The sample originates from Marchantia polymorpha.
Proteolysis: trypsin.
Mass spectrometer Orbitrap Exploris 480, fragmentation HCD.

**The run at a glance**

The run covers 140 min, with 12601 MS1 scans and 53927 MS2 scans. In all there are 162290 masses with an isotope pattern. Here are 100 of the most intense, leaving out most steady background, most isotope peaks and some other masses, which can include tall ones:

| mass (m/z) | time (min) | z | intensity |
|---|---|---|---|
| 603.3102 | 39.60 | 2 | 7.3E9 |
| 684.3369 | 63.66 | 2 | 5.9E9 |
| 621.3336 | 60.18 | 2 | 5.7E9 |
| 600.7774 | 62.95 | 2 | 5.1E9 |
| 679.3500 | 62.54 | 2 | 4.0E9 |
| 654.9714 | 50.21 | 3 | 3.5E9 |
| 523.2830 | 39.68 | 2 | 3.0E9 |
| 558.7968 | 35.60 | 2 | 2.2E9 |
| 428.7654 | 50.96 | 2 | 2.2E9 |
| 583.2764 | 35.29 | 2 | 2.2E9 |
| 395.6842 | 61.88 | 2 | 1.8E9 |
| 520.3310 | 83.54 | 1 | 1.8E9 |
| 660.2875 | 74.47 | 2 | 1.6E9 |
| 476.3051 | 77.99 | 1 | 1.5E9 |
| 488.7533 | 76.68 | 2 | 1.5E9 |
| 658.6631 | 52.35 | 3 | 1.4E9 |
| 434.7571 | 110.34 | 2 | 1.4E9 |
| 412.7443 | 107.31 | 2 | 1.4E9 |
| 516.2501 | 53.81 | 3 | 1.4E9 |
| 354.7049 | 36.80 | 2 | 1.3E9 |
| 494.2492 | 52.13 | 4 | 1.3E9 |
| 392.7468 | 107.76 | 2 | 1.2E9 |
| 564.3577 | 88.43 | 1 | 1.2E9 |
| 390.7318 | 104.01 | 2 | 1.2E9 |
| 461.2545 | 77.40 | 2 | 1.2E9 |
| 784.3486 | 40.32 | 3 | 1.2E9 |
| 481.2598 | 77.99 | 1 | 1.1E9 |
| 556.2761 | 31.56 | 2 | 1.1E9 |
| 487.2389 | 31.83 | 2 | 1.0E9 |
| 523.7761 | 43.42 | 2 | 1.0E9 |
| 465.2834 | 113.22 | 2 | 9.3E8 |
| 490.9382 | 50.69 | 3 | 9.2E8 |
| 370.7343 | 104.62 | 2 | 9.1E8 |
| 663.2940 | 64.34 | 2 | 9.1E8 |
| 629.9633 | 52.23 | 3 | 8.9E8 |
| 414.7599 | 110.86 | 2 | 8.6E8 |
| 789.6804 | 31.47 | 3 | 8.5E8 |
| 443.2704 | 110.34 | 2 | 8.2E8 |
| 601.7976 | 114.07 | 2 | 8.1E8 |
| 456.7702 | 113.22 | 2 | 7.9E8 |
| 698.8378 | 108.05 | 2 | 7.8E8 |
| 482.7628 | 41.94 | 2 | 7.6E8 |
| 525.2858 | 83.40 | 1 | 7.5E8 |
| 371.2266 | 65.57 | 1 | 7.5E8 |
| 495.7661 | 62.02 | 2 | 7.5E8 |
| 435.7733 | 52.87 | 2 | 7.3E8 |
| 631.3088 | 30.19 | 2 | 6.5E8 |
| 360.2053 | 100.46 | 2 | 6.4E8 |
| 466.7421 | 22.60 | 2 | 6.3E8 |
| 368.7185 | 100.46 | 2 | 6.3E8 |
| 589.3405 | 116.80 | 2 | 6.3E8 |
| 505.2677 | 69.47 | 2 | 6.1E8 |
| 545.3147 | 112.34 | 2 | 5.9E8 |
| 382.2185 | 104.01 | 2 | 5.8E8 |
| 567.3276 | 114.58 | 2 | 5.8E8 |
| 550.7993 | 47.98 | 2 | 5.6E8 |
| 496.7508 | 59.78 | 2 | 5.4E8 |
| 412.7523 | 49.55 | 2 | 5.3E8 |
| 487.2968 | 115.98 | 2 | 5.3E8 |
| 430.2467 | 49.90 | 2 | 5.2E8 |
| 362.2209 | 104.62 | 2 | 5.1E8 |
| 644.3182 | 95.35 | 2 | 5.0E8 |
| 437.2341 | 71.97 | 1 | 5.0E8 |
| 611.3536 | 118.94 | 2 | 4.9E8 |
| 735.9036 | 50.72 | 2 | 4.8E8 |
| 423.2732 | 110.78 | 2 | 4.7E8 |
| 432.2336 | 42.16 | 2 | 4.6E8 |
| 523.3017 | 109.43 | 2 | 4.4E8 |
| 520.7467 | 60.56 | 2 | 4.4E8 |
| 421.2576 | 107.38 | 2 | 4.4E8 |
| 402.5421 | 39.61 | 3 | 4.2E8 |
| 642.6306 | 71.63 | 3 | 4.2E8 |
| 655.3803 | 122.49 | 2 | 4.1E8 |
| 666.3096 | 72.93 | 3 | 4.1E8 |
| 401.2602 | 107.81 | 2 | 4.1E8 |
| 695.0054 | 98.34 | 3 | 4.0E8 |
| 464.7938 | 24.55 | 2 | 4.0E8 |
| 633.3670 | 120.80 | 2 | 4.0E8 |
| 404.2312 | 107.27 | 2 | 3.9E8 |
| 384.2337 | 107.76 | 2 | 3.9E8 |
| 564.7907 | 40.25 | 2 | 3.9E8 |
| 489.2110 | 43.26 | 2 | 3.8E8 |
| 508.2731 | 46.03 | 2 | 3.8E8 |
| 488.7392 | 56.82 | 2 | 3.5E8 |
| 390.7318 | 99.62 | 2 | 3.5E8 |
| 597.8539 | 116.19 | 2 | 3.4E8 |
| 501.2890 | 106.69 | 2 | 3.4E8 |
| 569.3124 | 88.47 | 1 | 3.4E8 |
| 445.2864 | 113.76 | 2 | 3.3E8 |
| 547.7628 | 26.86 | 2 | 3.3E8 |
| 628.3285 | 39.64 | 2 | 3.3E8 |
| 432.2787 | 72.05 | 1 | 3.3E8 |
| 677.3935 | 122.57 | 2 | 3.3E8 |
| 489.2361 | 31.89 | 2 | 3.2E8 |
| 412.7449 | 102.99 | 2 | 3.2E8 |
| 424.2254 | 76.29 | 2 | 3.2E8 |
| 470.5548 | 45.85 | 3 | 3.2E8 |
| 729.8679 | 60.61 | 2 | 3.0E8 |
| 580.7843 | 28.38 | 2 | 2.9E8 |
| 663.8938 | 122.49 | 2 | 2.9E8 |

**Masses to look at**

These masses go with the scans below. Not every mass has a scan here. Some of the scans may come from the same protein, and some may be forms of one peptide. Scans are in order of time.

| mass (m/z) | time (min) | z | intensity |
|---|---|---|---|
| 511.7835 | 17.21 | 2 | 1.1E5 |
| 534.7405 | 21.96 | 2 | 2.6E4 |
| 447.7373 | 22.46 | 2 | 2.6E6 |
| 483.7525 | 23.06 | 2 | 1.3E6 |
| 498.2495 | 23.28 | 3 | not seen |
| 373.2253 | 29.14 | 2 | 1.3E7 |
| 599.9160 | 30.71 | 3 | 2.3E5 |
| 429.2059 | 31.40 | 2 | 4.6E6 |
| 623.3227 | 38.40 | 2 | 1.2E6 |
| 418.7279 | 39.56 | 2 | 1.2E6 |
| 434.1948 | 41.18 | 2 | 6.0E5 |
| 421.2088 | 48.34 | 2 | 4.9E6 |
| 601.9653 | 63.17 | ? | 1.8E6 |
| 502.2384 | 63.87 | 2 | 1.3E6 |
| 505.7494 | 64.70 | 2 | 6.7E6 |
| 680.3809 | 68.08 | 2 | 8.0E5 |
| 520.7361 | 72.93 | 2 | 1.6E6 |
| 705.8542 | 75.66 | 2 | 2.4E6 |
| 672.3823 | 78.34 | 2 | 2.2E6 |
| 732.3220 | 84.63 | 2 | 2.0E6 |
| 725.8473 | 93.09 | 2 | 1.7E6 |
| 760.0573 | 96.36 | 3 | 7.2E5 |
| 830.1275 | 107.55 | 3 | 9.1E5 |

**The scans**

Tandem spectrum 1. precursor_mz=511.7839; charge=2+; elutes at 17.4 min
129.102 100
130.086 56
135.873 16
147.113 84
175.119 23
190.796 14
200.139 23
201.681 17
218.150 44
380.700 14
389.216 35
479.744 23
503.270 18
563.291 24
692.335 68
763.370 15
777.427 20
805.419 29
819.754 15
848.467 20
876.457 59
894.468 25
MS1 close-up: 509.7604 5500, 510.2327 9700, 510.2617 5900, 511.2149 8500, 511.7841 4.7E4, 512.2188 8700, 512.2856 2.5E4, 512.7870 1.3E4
Interpretation: KRYDEIAK
Confidence: high
Also possible: none found
Annotation: 147.113: y1; 218.150: y2; 894.468: y7; 563.291: b4; 692.335: b5; 805.419: b6; 876.457: b7; 129.102: y1-H2O; 130.086: y1-NH3; 200.139: y2-H2O; 777.427: a6; 848.467: a7; 503.270: p-NH3 2+

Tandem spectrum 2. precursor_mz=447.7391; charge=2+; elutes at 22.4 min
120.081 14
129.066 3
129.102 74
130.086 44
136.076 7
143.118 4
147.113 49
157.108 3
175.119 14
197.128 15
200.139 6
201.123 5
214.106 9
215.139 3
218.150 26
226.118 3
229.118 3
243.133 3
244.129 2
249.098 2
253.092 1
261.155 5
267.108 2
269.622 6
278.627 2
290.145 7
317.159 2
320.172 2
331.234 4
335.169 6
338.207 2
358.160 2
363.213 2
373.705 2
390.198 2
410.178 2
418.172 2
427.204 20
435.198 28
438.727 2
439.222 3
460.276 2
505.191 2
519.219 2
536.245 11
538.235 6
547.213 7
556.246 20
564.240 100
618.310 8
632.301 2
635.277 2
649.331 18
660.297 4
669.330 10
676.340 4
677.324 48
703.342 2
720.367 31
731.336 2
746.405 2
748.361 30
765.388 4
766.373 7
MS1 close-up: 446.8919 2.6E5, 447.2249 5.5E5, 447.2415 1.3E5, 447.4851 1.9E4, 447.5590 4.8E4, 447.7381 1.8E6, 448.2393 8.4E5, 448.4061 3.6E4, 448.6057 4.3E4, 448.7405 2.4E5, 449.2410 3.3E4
Compared with scan 1, this peptide measures about 128.09 Da lighter. Recurring here: that scan's y1 and y2. Moved by the same mass: that scan's b4 to 435.198 (b3 here), b5 to 564.240 (b4 here), b6 to 677.324 (b5 here), b7 to 748.361 (b6 here).
Interpretation: RYDEIAK
Confidence: fairly high
Also possible: none found
Annotation: 147.113: y1; 218.150: y2; 331.234: y3; 460.276: y4; 320.172: b2; 435.198: b3; 564.240: b4; 677.324: b5; 748.361: b6; 129.102: y1-H2O; 130.086: y1-NH3; 200.139: y2-H2O; 201.123: y2-NH3; 418.172: b3-NH3; 547.213: b4-NH3; 660.297: b5-NH3; 731.336: b6-NH3; 536.245: a4; 649.331: a5; 720.367: a6; 438.727: p-H2O 2+; 439.222: p-NH3 2+; 215.139: internal EI-CO; 243.133: internal EI; 358.160: internal DEI; 136.076: Y immonium

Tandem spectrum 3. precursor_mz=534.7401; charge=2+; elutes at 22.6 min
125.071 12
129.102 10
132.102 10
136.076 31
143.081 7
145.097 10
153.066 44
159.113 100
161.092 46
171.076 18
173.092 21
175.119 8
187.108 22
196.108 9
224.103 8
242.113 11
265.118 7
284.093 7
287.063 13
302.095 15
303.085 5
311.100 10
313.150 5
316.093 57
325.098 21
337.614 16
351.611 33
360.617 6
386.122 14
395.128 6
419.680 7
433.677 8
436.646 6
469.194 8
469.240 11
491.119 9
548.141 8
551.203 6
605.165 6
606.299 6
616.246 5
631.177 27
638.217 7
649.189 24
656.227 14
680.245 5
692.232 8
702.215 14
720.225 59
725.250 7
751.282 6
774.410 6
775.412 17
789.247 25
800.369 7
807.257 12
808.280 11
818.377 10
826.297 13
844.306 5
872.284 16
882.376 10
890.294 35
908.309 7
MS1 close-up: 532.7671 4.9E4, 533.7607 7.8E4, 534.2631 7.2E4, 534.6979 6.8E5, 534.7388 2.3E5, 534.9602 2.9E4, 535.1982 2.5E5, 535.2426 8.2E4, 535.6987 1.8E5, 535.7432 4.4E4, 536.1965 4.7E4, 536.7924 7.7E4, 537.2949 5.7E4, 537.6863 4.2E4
Interpretation: SVEM[Oxidation]HHEAL
Confidence: low
Also possible: none found
Annotation: 132.102: y1; 469.240: y4; 606.299: y5; 882.376: y7; 187.108: b2; 433.677: b7 2+; 469.194: b8 2+; 818.377: y7-CH4SO; 159.113: a2

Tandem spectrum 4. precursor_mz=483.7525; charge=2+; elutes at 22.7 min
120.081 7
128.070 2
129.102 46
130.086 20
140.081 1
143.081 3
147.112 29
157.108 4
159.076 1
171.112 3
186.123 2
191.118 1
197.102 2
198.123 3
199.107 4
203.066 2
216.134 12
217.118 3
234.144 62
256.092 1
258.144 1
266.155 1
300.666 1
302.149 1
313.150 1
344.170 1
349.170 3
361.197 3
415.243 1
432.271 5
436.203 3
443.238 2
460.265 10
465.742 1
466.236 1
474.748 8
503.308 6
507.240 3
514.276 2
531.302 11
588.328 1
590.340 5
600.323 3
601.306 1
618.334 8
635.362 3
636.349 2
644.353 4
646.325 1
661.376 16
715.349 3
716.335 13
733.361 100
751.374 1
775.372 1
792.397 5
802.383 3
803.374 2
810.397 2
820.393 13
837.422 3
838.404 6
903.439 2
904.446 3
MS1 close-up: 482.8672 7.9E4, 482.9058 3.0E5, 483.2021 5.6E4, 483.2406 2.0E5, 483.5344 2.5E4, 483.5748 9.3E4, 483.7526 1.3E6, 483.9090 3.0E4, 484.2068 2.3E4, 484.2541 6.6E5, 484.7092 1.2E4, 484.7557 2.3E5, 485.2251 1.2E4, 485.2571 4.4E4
Interpretation: RGFVASDSK
Confidence: high
Also possible: none found
Annotation: 147.112: y1; 234.144: y2; 349.170: y3; 436.203: y4; 507.240: y5; 810.397: y8; 361.197: b3; 460.265: b4; 531.302: b5; 266.155: b5 2+; 618.334: b6; 733.361: b7; 820.393: b8; 129.102: y1-H2O; 130.086: y1-NH3; 216.134: y2-H2O; 217.118: y2-NH3; 197.102: b2-NH3; 344.170: b3-NH3; 443.238: b4-NH3; 514.276: b5-NH3; 600.323: b6-H2O; 601.306: b6-NH3; 300.666: b6-H2O 2+; 715.349: b7-H2O; 716.335: b7-NH3; 802.383: b8-H2O; 432.271: a4; 503.308: a5; 590.340: a6; 792.397: a8; 474.748: p-H2O 2+; 159.076: internal AS; 171.112: internal VA; 203.066: internal SD; 258.144: internal VAS; 120.081: F immonium

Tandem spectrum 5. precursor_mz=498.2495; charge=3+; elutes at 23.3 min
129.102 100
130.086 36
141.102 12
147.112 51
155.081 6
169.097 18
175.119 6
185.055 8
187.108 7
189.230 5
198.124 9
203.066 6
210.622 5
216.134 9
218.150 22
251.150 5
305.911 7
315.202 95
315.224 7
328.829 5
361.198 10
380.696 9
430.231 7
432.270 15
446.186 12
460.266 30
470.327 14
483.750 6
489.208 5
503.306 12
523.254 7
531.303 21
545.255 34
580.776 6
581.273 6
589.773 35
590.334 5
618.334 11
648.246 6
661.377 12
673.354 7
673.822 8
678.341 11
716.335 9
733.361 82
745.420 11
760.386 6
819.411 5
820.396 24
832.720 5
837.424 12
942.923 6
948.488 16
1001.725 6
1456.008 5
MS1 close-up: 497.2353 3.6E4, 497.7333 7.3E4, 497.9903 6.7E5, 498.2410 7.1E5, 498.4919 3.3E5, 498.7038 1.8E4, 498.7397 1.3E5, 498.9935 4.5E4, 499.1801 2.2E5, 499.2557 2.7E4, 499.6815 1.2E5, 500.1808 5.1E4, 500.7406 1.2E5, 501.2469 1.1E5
Relative to scan 4, the neutral mass is about 526.24 Da heavier. The peaks in common include scan 4's b3, b4, b5, b6, b7, b8 and y1. Moved by the same mass: scan 4's y2 to 760.386 (y7 here).
Interpretation: RGFVASDSKN[Deamidated]DPAK
Confidence: high
Also possible: none found
Annotation: 147.112: y1; 218.150: y2; 315.202: y3; 430.231: y4; 545.255: y5; 673.354: y6; 760.386: y7; 380.696: y7 2+; 361.198: b3; 460.266: b4; 531.303: b5; 618.334: b6; 733.361: b7; 820.396: b8; 948.488: b9; 589.773: b11 2+; 673.822: b13 2+; 129.102: y1-H2O; 130.086: y1-NH3; 716.335: b7-NH3; 523.254: b10-H2O 2+; 432.270: a4; 503.306: a5; 141.102: internal PA-CO; 169.097: internal PA; 185.055: internal SD-H2O; 198.124: internal SK-H2O; 203.066: internal SD; 216.134: internal SK; 446.186: internal DSKN[Deamidated]

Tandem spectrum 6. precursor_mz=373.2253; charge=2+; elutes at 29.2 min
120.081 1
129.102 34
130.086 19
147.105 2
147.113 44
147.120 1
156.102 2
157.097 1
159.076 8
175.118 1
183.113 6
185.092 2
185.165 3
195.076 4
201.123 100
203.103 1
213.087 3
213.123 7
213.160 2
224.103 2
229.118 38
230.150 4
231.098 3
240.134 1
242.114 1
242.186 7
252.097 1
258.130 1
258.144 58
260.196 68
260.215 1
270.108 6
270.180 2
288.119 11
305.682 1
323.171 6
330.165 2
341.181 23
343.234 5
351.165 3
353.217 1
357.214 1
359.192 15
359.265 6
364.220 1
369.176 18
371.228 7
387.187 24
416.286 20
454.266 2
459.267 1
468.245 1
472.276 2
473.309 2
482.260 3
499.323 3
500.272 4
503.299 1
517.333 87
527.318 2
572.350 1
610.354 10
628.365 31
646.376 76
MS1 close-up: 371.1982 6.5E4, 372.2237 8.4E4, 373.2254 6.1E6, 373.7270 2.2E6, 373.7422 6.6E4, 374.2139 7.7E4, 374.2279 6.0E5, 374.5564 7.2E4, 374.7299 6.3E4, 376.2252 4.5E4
Interpretation: VETGVIK
Confidence: high
Also possible: none found
Annotation: 147.113: y1; 260.196: y2; 359.265: y3; 416.286: y4; 517.333: y5; 646.376: y6; 229.118: b2; 330.165: b3; 387.187: b4; 129.102: y1-H2O; 130.086: y1-NH3; 242.186: y2-H2O; 499.323: y5-H2O; 628.365: y6-H2O; 369.176: b4-H2O; 468.245: b5-H2O; 201.123: a2; 359.192: a4; 364.220: p-H2O 2+; 157.097: internal GV; 159.076: internal TG; 185.165: internal VI-CO; 203.103: internal ET-CO; 213.087: internal ET-H2O; 213.160: internal VI; 231.098: internal ET; 240.134: internal TGV-H2O; 258.144: internal TGV; 270.108: internal ETG-H2O; 270.180: internal GVI; 288.119: internal ETG; 371.228: internal TGVI

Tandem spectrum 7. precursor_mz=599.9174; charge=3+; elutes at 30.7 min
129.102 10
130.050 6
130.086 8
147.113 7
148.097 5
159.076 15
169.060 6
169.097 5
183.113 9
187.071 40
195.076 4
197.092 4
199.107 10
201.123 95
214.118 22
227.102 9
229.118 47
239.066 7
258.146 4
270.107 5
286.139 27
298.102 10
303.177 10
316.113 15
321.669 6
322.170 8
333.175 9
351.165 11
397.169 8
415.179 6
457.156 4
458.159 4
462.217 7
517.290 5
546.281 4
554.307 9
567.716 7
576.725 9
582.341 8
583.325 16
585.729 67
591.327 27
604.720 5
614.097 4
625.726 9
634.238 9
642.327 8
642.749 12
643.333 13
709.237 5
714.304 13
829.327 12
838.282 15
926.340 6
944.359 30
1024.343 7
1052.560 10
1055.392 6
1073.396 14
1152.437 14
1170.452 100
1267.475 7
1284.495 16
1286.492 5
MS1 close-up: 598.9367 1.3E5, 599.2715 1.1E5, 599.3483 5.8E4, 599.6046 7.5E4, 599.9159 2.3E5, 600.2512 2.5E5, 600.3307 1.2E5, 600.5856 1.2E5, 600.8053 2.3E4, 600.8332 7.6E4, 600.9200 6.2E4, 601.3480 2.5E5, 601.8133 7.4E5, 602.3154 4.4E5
Interpretation: VEGEVNPEDDDHEGEK
Confidence: high
Also possible: none found
Annotation: 147.113: y1; 333.175: y3; 462.217: y4; 714.304: y6; 829.327: y7; 944.359: y8; 1073.396: y9; 1170.452: y10; 585.729: y10 2+; 1284.495: y11; 642.749: y11 2+; 229.118: b2; 286.139: b3; 415.179: b4; 129.102: y1-H2O; 130.086: y1-NH3; 926.340: y8-H2O; 1055.392: y9-H2O; 1152.437: y10-H2O; 576.725: y10-H2O 2+; 1267.475: y11-NH3; 634.238: y11-NH3 2+; 397.169: b4-H2O; 201.123: a2; 258.146: a3; 159.076: internal EG-CO; 169.060: internal EG-H2O; 187.071: internal EG; 199.107: internal PE-CO; 214.118: internal VN; 227.102: internal PE; 298.102: internal EGE-H2O; 316.113: internal EGE; 457.156: internal PEDD; 709.237: internal PEDDDH

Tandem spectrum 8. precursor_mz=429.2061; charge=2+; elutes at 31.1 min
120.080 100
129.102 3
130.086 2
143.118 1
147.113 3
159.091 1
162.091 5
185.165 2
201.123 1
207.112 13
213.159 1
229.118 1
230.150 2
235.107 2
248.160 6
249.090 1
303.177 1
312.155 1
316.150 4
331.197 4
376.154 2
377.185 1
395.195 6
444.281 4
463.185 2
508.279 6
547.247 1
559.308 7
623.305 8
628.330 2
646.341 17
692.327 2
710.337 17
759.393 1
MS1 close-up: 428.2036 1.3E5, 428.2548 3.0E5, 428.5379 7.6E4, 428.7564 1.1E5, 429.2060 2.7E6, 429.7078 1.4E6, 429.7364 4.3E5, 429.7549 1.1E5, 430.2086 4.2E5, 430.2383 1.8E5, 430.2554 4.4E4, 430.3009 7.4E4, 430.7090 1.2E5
Interpretation: FSDIM[Oxidation]TK
Confidence: high
Also possible: none found
Annotation: 147.113: y1; 248.160: y2; 395.195: y3; 508.279: y4; 623.305: y5; 312.155: y5 2+; 710.337: y6; 235.107: b2; 129.102: y1-H2O; 130.086: y1-NH3; 230.150: y2-H2O; 331.197: y3-CH4SO; 377.185: y3-H2O; 444.281: y4-CH4SO; 559.308: y5-CH4SO; 646.341: y6-CH4SO; 692.327: y6-H2O; 207.112: a2; 201.123: internal DI-CO; 229.118: internal DI; 249.090: internal M[Oxidation]T; 316.150: internal SDI; 376.154: internal DIM[Oxidation]; 463.185: internal SDIM[Oxidation]; 120.080: F immonium

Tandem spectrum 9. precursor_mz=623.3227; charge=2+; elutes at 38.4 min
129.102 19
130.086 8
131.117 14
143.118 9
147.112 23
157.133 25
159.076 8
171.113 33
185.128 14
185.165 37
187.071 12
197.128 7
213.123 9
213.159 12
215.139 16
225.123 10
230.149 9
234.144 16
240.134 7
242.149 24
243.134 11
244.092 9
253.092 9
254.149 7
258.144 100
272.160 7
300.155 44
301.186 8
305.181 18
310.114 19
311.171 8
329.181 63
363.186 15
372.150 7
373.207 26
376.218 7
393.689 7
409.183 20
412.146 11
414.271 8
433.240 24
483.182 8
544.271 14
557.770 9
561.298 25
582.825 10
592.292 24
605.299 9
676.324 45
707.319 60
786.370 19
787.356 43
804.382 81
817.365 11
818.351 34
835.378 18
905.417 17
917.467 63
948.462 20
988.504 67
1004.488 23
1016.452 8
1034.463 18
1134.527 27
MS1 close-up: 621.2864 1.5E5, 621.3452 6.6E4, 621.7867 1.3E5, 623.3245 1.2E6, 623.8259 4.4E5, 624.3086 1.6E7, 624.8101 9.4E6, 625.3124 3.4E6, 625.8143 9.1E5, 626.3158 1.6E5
Interpretation: SGIAIQDQGAASK
Confidence: high
Also possible: none found
Annotation: 147.112: y1; 234.144: y2; 305.181: y3; 376.218: y4; 433.240: y5; 561.298: y6; 676.324: y7; 804.382: y8; 917.467: y9; 988.504: y10; 258.144: b3; 329.181: b4; 129.102: y1-H2O; 130.086: y1-NH3; 544.271: y6-NH3; 786.370: y8-H2O; 787.356: y8-NH3; 393.689: y8-H2O 2+; 240.134: b3-H2O; 311.171: b4-H2O; 230.149: a3; 301.186: a4; 143.118: internal GI-CO; 157.133: internal IA-CO; 159.076: internal AS; 171.113: internal GI; 185.128: internal IA; 242.149: internal IQ; 244.092: internal QD; 372.150: internal QDQ

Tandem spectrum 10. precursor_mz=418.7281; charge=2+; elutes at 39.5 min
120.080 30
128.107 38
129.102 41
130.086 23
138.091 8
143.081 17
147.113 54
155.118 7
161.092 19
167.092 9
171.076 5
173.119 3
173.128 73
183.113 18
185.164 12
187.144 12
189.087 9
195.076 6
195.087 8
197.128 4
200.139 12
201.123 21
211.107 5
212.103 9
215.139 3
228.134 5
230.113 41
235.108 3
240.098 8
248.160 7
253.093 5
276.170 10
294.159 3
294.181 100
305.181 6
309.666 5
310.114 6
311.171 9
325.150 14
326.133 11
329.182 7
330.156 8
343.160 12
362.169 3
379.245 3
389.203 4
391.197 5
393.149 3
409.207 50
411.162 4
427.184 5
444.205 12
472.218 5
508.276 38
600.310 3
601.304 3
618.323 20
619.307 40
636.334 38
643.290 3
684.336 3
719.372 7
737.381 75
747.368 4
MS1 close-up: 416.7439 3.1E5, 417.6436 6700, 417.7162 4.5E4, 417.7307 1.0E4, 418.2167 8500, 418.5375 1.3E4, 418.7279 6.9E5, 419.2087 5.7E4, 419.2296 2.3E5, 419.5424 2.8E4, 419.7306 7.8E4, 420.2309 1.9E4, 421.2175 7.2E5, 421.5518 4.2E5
Interpretation: VTQVDFK
Confidence: high
Also possible: none found
Annotation: 147.113: y1; 294.181: y2; 409.207: y3; 508.276: y4; 636.334: y5; 737.381: y6; 201.123: b2; 329.182: b3; 129.102: y1-H2O; 130.086: y1-NH3; 276.170: y2-H2O; 391.197: y3-H2O; 618.323: y5-H2O; 619.307: y5-NH3; 309.666: y5-H2O 2+; 719.372: y6-H2O; 183.113: b2-H2O; 311.171: b3-H2O; 173.128: a2; 200.139: internal QV-CO; 212.103: internal TQ-H2O; 228.134: internal QV; 230.113: internal TQ; 343.160: internal QVD; 362.169: internal VDF; 444.205: internal TQVD; 120.080: F immonium

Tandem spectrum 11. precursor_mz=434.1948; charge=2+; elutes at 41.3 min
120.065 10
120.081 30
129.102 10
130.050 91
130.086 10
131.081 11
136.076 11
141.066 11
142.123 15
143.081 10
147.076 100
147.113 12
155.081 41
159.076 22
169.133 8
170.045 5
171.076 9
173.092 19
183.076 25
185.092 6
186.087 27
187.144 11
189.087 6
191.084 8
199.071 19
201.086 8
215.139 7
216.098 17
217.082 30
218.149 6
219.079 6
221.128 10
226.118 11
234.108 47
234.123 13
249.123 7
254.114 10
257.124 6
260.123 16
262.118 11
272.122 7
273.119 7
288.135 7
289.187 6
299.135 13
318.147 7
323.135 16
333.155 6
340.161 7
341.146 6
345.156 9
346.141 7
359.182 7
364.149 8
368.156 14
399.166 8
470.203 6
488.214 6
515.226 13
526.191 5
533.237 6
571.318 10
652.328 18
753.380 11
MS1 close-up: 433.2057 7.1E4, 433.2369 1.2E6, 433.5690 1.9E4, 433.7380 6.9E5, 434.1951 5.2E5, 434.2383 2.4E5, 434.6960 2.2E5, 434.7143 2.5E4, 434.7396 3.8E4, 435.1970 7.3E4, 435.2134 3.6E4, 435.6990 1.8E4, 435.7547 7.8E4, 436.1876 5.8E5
Interpretation: EAANFTSQ
Confidence: high
Also possible: none found
Annotation: 147.076: y1; 234.108: y2; 201.086: b2; 272.122: b3; 533.237: b5; 130.050: y1-NH3; 216.098: y2-H2O; 217.082: y2-NH3; 183.076: b2-H2O; 254.114: b3-H2O; 368.156: b4-H2O; 515.226: b5-H2O; 173.092: a2; 143.081: internal AA; 171.076: internal TS-H2O; 186.087: internal AN; 189.087: internal TS; 221.128: internal FT-CO; 234.123: internal NF-CO; 249.123: internal FT; 257.124: internal AAN; 262.118: internal NF; 333.155: internal ANF; 120.081: F immonium

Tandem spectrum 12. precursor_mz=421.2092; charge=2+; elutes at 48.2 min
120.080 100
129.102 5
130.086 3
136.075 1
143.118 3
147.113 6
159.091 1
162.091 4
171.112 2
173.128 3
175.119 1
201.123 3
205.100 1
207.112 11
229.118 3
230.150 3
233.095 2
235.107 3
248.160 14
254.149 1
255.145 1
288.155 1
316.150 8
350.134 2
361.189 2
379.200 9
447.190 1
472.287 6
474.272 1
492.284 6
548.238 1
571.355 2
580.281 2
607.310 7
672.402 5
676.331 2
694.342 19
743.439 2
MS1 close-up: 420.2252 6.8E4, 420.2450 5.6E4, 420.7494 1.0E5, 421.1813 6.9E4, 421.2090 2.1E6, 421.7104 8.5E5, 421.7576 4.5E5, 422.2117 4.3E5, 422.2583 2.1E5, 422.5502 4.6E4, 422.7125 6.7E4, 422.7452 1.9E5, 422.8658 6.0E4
Relative to scan 8, this peptide measures about 15.99 Da lighter. Recurring here: that scan's b2, y1 and y2. Moved by the same mass: that scan's y3 to 379.200, y4 to 492.284, y5 to 607.310, y6 to 694.342.
Interpretation: FSDIMTK
Confidence: high
Also possible: none found
Annotation: 147.113: y1; 248.160: y2; 379.200: y3; 492.284: y4; 607.310: y5; 694.342: y6; 235.107: b2; 350.134: b3; 129.102: y1-H2O; 130.086: y1-NH3; 230.150: y2-H2O; 361.189: y3-H2O; 474.272: y4-H2O; 676.331: y6-H2O; 207.112: a2; 201.123: internal DI-CO; 205.100: internal MT-CO; 229.118: internal DI; 233.095: internal MT; 316.150: internal SDI; 447.190: internal SDIM; 120.080: F immonium

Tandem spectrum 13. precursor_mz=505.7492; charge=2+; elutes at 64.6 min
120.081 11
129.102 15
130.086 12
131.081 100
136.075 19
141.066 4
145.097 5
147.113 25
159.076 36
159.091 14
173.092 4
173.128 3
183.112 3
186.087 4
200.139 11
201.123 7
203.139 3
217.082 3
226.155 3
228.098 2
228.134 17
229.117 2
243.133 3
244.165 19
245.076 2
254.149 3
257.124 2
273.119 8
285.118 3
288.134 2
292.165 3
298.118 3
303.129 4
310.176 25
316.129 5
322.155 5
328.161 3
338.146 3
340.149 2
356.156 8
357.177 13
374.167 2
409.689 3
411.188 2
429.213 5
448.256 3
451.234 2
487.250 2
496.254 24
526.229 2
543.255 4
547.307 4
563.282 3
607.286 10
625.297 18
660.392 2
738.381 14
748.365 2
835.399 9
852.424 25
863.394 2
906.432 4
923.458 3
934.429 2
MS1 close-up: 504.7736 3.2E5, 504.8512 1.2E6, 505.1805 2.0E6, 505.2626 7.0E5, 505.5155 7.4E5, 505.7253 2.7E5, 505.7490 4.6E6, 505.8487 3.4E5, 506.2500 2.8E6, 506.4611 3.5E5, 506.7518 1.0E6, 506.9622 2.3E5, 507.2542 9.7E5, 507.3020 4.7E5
Interpretation: SANLEWYK
Confidence: high
Also possible: none found
Annotation: 147.113: y1; 310.176: y2; 496.254: y3; 625.297: y4; 738.381: y5; 852.424: y6; 923.458: y7; 159.076: b2; 273.119: b3; 129.102: y1-H2O; 130.086: y1-NH3; 292.165: y2-H2O; 607.286: y4-H2O; 835.399: y6-NH3; 906.432: y7-NH3; 141.066: b2-H2O; 131.081: a2; 186.087: internal AN; 200.139: internal NL-CO; 228.134: internal NL; 243.133: internal LE; 288.134: internal EW-CO; 298.118: internal EW-H2O; 316.129: internal EW; 357.177: internal NLE; 429.213: internal LEW; 543.255: internal NLEW; 136.075: Y immonium; 159.091: W immonium

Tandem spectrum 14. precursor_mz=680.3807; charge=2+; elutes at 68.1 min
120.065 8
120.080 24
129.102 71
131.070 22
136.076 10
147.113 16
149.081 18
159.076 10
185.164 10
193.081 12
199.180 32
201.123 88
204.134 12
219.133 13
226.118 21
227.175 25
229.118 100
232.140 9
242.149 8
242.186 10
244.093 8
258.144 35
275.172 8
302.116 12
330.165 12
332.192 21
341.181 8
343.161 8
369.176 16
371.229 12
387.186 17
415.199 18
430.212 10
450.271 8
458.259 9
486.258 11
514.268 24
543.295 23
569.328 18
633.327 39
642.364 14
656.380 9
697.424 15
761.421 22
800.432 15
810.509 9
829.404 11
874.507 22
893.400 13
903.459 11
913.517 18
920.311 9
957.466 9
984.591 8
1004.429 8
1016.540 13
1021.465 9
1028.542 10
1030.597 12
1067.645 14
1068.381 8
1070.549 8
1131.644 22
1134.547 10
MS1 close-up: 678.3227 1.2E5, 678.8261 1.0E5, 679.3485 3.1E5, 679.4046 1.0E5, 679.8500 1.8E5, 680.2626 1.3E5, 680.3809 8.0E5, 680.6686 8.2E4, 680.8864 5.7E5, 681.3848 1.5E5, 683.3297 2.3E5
Compared with scan 6, the neutral mass is about 614.31 Da heavier. Shared peaks include scan 6's b2, b3 and b4. Moved by the same mass: scan 6's y1 to 761.421 (y7 here), y2 to 874.507 (y8 here), y4 to 1030.597 (y10 here), y5 to 1131.644 (y11 here).
Interpretation: VETGVIKPGM[Oxidation]LVT
Confidence: fairly high
Also possible: VETGVIKP[Oxidation]GMLVT - very low
The doubt is over which residue is modified.
Annotation for the first candidate: 120.065: y1; 219.133: y2; 633.327: y6; 761.421: y7; 874.507: y8; 1030.597: y10; 1131.644: y11; 229.118: b2; 330.165: b3; 387.186: b4; 486.258: b5; 1028.542: b10; 569.328: y6-CH4SO; 697.424: y7-CH4SO; 810.509: y8-CH4SO; 1067.645: y11-CH4SO; 369.176: b4-H2O; 201.123: a2; 458.259: a5; 258.144: internal TGV; 302.116: internal PGM[Oxidation]; 371.229: internal TGVI; 415.199: internal PGM[Oxidation]L; 430.212: internal KPGM[Oxidation]; 514.268: internal PGM[Oxidation]LV

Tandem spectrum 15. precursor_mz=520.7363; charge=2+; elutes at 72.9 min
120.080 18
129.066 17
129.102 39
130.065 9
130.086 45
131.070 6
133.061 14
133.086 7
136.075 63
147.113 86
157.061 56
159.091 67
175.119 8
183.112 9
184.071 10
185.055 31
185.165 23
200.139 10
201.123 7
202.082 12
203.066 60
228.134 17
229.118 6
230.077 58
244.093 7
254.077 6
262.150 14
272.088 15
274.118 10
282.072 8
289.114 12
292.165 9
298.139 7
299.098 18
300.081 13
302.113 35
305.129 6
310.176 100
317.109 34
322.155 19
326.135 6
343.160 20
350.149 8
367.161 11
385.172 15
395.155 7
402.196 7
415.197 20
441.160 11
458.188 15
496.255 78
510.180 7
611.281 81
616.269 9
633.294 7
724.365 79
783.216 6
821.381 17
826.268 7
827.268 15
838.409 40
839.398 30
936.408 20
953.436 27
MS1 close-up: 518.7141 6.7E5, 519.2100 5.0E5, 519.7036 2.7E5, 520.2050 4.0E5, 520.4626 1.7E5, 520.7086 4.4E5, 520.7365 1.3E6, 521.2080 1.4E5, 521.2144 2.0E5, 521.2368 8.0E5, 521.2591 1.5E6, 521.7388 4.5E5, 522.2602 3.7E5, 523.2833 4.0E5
Interpretation: SN[Deamidated]NLDWYK
Confidence: medium
Also possible: SNN[Deamidated]LDWYK - very low
The doubt is over which residue is modified.
Annotation for the first candidate: 147.113: y1; 310.176: y2; 496.255: y3; 611.281: y4; 724.365: y5; 838.409: y6; 953.436: y7; 203.066: b2; 317.109: b3; 129.102: y1-H2O; 130.086: y1-NH3; 292.165: y2-H2O; 821.381: y6-NH3; 936.408: y7-NH3; 185.055: b2-H2O; 299.098: b3-H2O; 300.081: b3-NH3; 289.114: a3; 200.139: internal NL-CO; 201.123: internal LD-CO; 202.082: internal N[Deamidated]N-CO; 228.134: internal NL; 229.118: internal LD; 230.077: internal N[Deamidated]N; 274.118: internal DW-CO; 302.113: internal DW; 322.155: internal WY-CO; 343.160: internal N[Deamidated]NL; 350.149: internal WY; 415.197: internal LDW; 458.188: internal N[Deamidated]NLD; 136.075: Y immonium; 159.091: W immonium

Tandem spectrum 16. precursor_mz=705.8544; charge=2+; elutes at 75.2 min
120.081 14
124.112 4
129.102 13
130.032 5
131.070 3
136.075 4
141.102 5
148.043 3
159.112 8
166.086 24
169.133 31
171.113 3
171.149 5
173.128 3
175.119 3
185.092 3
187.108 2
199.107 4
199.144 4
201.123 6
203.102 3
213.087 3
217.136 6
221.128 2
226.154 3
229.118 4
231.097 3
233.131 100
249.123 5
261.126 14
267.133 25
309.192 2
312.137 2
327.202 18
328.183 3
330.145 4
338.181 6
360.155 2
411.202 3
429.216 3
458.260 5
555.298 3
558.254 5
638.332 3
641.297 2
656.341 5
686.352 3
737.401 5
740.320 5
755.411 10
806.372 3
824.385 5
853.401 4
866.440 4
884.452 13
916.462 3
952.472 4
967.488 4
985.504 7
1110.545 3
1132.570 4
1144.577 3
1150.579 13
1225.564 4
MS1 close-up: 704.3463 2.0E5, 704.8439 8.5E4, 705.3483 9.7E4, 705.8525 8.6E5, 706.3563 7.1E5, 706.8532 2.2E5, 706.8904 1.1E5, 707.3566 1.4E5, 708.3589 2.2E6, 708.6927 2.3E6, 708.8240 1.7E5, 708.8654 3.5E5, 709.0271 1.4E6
Interpretation: M[Oxidation]IPTKPMTVETF
Confidence: high
Also possible: none found
Annotation: 166.086: y1; 267.133: y2; 824.385: y7; 952.472: y8; 1150.579: y10; 261.126: b2; 916.462: b8; 1144.577: b10; 249.123: y2-H2O; 806.372: y7-H2O; 1132.570: y10-H2O; 233.131: a2; 171.113: internal PT-CO; 173.128: internal TV-CO; 199.107: internal PT; 201.123: internal TV; 203.102: internal ET-CO; 213.087: internal ET-H2O; 226.154: internal KP; 229.118: internal VE; 231.097: internal ET; 309.192: internal PTK-H2O; 312.137: internal PMT-H2O; 327.202: internal PTK; 330.145: internal PMT; 429.216: internal PMTV; 555.298: internal PTKPM; 558.254: internal PMTVE; 656.341: internal PTKPMT; 120.081: F immonium

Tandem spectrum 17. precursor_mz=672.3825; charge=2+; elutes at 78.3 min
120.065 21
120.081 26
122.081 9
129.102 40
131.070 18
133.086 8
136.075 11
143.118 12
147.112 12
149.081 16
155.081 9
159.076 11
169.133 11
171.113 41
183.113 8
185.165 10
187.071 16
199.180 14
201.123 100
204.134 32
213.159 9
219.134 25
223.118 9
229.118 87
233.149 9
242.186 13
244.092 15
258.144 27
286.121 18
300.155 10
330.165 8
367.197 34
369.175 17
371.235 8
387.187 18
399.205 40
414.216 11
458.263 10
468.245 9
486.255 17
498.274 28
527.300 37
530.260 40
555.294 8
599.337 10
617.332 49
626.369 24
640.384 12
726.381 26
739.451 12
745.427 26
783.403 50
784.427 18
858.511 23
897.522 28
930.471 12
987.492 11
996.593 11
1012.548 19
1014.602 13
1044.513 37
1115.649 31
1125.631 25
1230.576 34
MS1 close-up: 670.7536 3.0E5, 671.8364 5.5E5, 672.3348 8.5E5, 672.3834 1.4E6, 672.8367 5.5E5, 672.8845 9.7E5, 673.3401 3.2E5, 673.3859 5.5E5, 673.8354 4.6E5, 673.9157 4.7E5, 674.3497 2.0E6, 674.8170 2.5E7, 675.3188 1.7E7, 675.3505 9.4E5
Against scan 14, this peptide measures about 16.00 Da lighter. The peaks in common include scan 14's b2, b3, b4, b5, y1 and y2. Shifted by that mass: that scan's b10 to 1012.548, y6 to 617.332, y7 to 745.427, y8 to 858.511, y10 to 1014.602.
Interpretation: VETGVIKPGMLVT
Confidence: high
Also possible: none found
Annotation: 120.065: y1; 219.134: y2; 617.332: y6; 745.427: y7; 858.511: y8; 1014.602: y10; 1115.649: y11; 229.118: b2; 330.165: b3; 387.187: b4; 486.255: b5; 599.337: b6; 1012.548: b10; 1125.631: b11; 996.593: y10-H2O; 369.175: b4-H2O; 468.245: b5-H2O; 201.123: a2; 458.263: a5; 258.144: internal TGV; 286.121: internal PGM; 399.205: internal PGML; 414.216: internal KPGM; 498.274: internal PGMLV

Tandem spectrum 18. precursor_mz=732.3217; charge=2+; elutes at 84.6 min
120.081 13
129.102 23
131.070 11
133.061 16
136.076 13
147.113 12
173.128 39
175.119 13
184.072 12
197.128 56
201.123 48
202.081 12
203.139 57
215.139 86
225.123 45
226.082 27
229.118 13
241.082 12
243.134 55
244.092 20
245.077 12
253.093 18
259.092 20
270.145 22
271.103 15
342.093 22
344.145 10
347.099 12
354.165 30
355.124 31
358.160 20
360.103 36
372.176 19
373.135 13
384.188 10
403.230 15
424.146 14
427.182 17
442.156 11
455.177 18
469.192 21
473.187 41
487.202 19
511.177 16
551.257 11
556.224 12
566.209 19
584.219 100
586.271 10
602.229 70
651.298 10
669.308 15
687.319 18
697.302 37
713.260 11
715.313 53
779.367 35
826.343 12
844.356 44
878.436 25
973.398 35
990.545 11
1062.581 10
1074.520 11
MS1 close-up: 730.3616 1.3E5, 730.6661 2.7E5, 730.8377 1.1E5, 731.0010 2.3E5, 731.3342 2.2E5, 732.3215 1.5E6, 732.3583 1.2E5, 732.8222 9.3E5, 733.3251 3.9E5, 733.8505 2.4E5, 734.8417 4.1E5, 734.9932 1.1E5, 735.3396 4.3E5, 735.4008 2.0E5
Interpretation: ELEDDIEENSSIA
Confidence: high
Also possible: none found
Annotation: 203.139: y2; 243.134: b2; 372.176: b3; 487.202: b4; 602.229: b5; 715.313: b6; 844.356: b7; 973.398: b8; 225.123: b2-H2O; 354.165: b3-H2O; 469.192: b4-H2O; 584.219: b5-H2O; 697.302: b6-H2O; 826.343: b7-H2O; 215.139: a2; 687.319: a6; 173.128: internal SI-CO; 184.072: internal NS-H2O; 201.123: internal SI; 202.081: internal NS; 226.082: internal EN-H2O; 229.118: internal DI; 241.082: internal EE-H2O; 244.092: internal EN; 245.077: internal ED; 259.092: internal EE; 342.093: internal EDD-H2O; 344.145: internal DDI; 355.124: internal EEN-H2O; 358.160: internal LED; 360.103: internal EDD; 373.135: internal EEN; 473.187: internal LEDD

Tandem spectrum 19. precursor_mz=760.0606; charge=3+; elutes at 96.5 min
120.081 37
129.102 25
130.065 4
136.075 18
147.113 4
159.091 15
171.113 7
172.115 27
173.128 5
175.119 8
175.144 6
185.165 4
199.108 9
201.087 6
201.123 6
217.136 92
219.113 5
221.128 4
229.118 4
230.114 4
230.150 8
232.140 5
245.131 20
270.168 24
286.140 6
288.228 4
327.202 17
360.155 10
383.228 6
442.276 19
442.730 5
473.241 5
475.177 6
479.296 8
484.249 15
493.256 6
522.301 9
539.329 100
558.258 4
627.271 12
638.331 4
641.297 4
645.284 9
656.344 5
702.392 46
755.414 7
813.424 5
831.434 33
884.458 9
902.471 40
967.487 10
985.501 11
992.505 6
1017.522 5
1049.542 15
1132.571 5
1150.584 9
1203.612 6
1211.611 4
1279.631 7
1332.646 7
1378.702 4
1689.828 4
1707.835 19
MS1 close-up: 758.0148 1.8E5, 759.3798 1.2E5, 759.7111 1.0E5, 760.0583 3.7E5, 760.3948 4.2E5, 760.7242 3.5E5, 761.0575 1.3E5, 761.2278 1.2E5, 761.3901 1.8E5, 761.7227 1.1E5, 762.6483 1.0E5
Interpretation: MIPTKPMTVETFAEYPPLGR
Confidence: high
Also possible: none found
Annotation: 175.119: y1; 232.140: y2; 442.276: y4; 539.329: y5; 270.168: y5 2+; 702.392: y6; 831.434: y7; 902.471: y8; 1049.542: y9; 1150.584: y10; 1279.631: y11; 1378.702: y12; 1707.835: y15; 1017.522: y18 2+; 245.131: b2; 522.301: y5-NH3; 813.424: y7-H2O; 884.458: y8-H2O; 442.730: y8-H2O 2+; 1132.571: y10-H2O; 1689.828: y15-H2O; 1211.611: b11-H2O; 217.136: a2; 171.113: internal LG; 173.128: internal TV-CO; 199.108: internal PT; 201.087: internal AE; 201.123: internal TV; 219.113: internal FA; 229.118: internal VE; 230.150: internal TK; 327.202: internal PTK; 558.258: internal PMTVE; 656.344: internal PTKPMT; 120.081: F immonium; 136.075: Y immonium

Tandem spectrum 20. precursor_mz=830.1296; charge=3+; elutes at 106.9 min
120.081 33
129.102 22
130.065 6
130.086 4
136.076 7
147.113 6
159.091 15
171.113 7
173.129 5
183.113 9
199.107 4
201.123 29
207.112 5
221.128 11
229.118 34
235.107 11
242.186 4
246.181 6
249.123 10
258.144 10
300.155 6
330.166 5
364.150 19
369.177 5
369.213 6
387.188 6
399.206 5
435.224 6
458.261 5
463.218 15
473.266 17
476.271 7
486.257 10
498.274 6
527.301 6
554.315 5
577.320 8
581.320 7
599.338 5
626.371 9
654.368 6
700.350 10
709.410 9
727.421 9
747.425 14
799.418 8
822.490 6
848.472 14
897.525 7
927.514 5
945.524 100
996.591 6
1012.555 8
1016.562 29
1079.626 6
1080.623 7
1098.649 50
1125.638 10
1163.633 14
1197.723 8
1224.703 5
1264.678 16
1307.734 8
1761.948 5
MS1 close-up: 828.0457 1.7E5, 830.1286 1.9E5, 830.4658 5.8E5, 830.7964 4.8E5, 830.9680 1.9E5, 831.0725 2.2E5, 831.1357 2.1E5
Relative to scan 17, the neutral mass is about 1144.62 Da heavier. The peaks in common include that scan's b2, b3, b4, b5, b6, b10 and b11. Moved by the same mass: that scan's y1 to 1264.678 (y12 here), y6 to 1761.948 (y17 here).
Interpretation: VETGVIKPGMLVTFAPTGLTTEVK
Confidence: high
Also possible: none found
Annotation: 147.113: y1; 246.181: y2; 476.271: y4; 577.320: y5; 747.425: y7; 848.472: y8; 945.524: y9; 473.266: y9 2+; 1016.562: y10; 1163.633: y11; 1264.678: y12; 1761.948: y17; 229.118: b2; 330.166: b3; 387.188: b4; 486.257: b5; 599.338: b6; 1012.555: b10; 1125.638: b11; 1224.703: b12; 129.102: y1-H2O; 130.086: y1-NH3; 458.261: y4-H2O; 927.514: y9-H2O; 369.177: b4-H2O; 554.315: b11-H2O 2+; 1307.734: b13-H2O; 654.368: b13-H2O 2+; 201.123: a2; 171.113: internal GL; 199.107: internal PT; 221.128: internal TF-CO; 242.186: internal IK; 249.123: internal TF; 258.144: internal TGV; 369.213: internal PTGL; 399.206: internal PGML; 498.274: internal PGMLV; 120.081: F immonium

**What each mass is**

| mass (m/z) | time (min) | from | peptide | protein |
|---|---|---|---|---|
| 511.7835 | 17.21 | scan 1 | KRYDEIAK | a variant or close relative of Elongation factor 1-alpha (A0A176VWX1) |
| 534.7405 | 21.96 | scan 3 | SVEM[Oxidation]HHEAL (uncertain) | Elongation factor 1-alpha (A0A176VWX1), if the peptide is right |
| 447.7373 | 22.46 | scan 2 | RYDEIAK | a variant or close relative of Elongation factor 1-alpha (A0A176VWX1) |
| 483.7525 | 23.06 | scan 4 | RGFVASDSK | Elongation factor 1-alpha (A0A176VWX1) |
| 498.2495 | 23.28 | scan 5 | RGFVASDSKN[Deamidated]DPAK | Elongation factor 1-alpha (A0A176VWX1) |
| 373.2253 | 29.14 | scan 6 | VETGVIK | Elongation factor 1-alpha (A0A176VWX1) |
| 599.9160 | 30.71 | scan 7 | VEGEVNPEDDDHEGEK | DNA-binding protein BIN4 (A0AAF6BHG7) |
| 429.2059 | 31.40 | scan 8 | FSDIM[Oxidation]TK | a variant or close relative of Elongation factor 1-alpha (A0A176VWX1) |
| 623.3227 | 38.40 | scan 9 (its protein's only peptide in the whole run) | SGIAIQDQGAASK | histone deacetylase (A0A176WL65) (rests on one peptide) |
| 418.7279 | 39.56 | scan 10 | VTQVDFK | AAA+ ATPase domain-containing protein (A0A176WL91) |
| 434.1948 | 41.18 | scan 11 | EAANFTSQ | Elongation factor 1-alpha (A0A176VWX1) |
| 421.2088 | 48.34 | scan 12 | FSDIMTK | a variant or close relative of Elongation factor 1-alpha (A0A176VWX1) |
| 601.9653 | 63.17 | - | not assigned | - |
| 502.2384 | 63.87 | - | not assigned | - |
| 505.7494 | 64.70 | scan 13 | SANLEWYK | a variant or close relative of Elongation factor 1-alpha (A0A176VWX1) |
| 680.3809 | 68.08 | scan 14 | VETGVIKPGM[Oxidation]LVT (site uncertain) | Elongation factor 1-alpha (A0A176VWX1) |
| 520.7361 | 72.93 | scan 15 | SN[Deamidated]NLDWYK (site uncertain) | a variant or close relative of Elongation factor 1-alpha (A0A176VWX1) |
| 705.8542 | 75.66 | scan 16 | M[Oxidation]IPTKPMTVETF | Elongation factor 1-alpha (A0A176VWX1) |
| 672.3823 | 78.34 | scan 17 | VETGVIKPGMLVT | Elongation factor 1-alpha (A0A176VWX1) |
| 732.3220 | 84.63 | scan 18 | ELEDDIEENSSIA | DNA-binding protein BIN4 (A0AAF6BHG7) |
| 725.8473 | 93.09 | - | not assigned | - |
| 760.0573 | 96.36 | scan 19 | MIPTKPMTVETFAEYPPLGR | Elongation factor 1-alpha (A0A176VWX1) |
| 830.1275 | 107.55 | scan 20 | VETGVIKPGMLVTFAPTGLTTEVK | Elongation factor 1-alpha (A0A176VWX1) |

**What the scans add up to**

- Scans 1, 2, 4, 5, 6, 8, 11, 12, 13, 14, 15, 16, 17, 19 and 20: 13 peptides of Elongation factor 1-alpha (AXG93_4620s1140, A0A176VWX1) or of its close relatives. Scan 3 may belong here too.
- Scans 7 and 18: 2 peptides of DNA-binding protein BIN4 (Mp_5g12000, A0AAF6BHG7). These scans cover residues 50-62 and 103-118 of its 486 residues.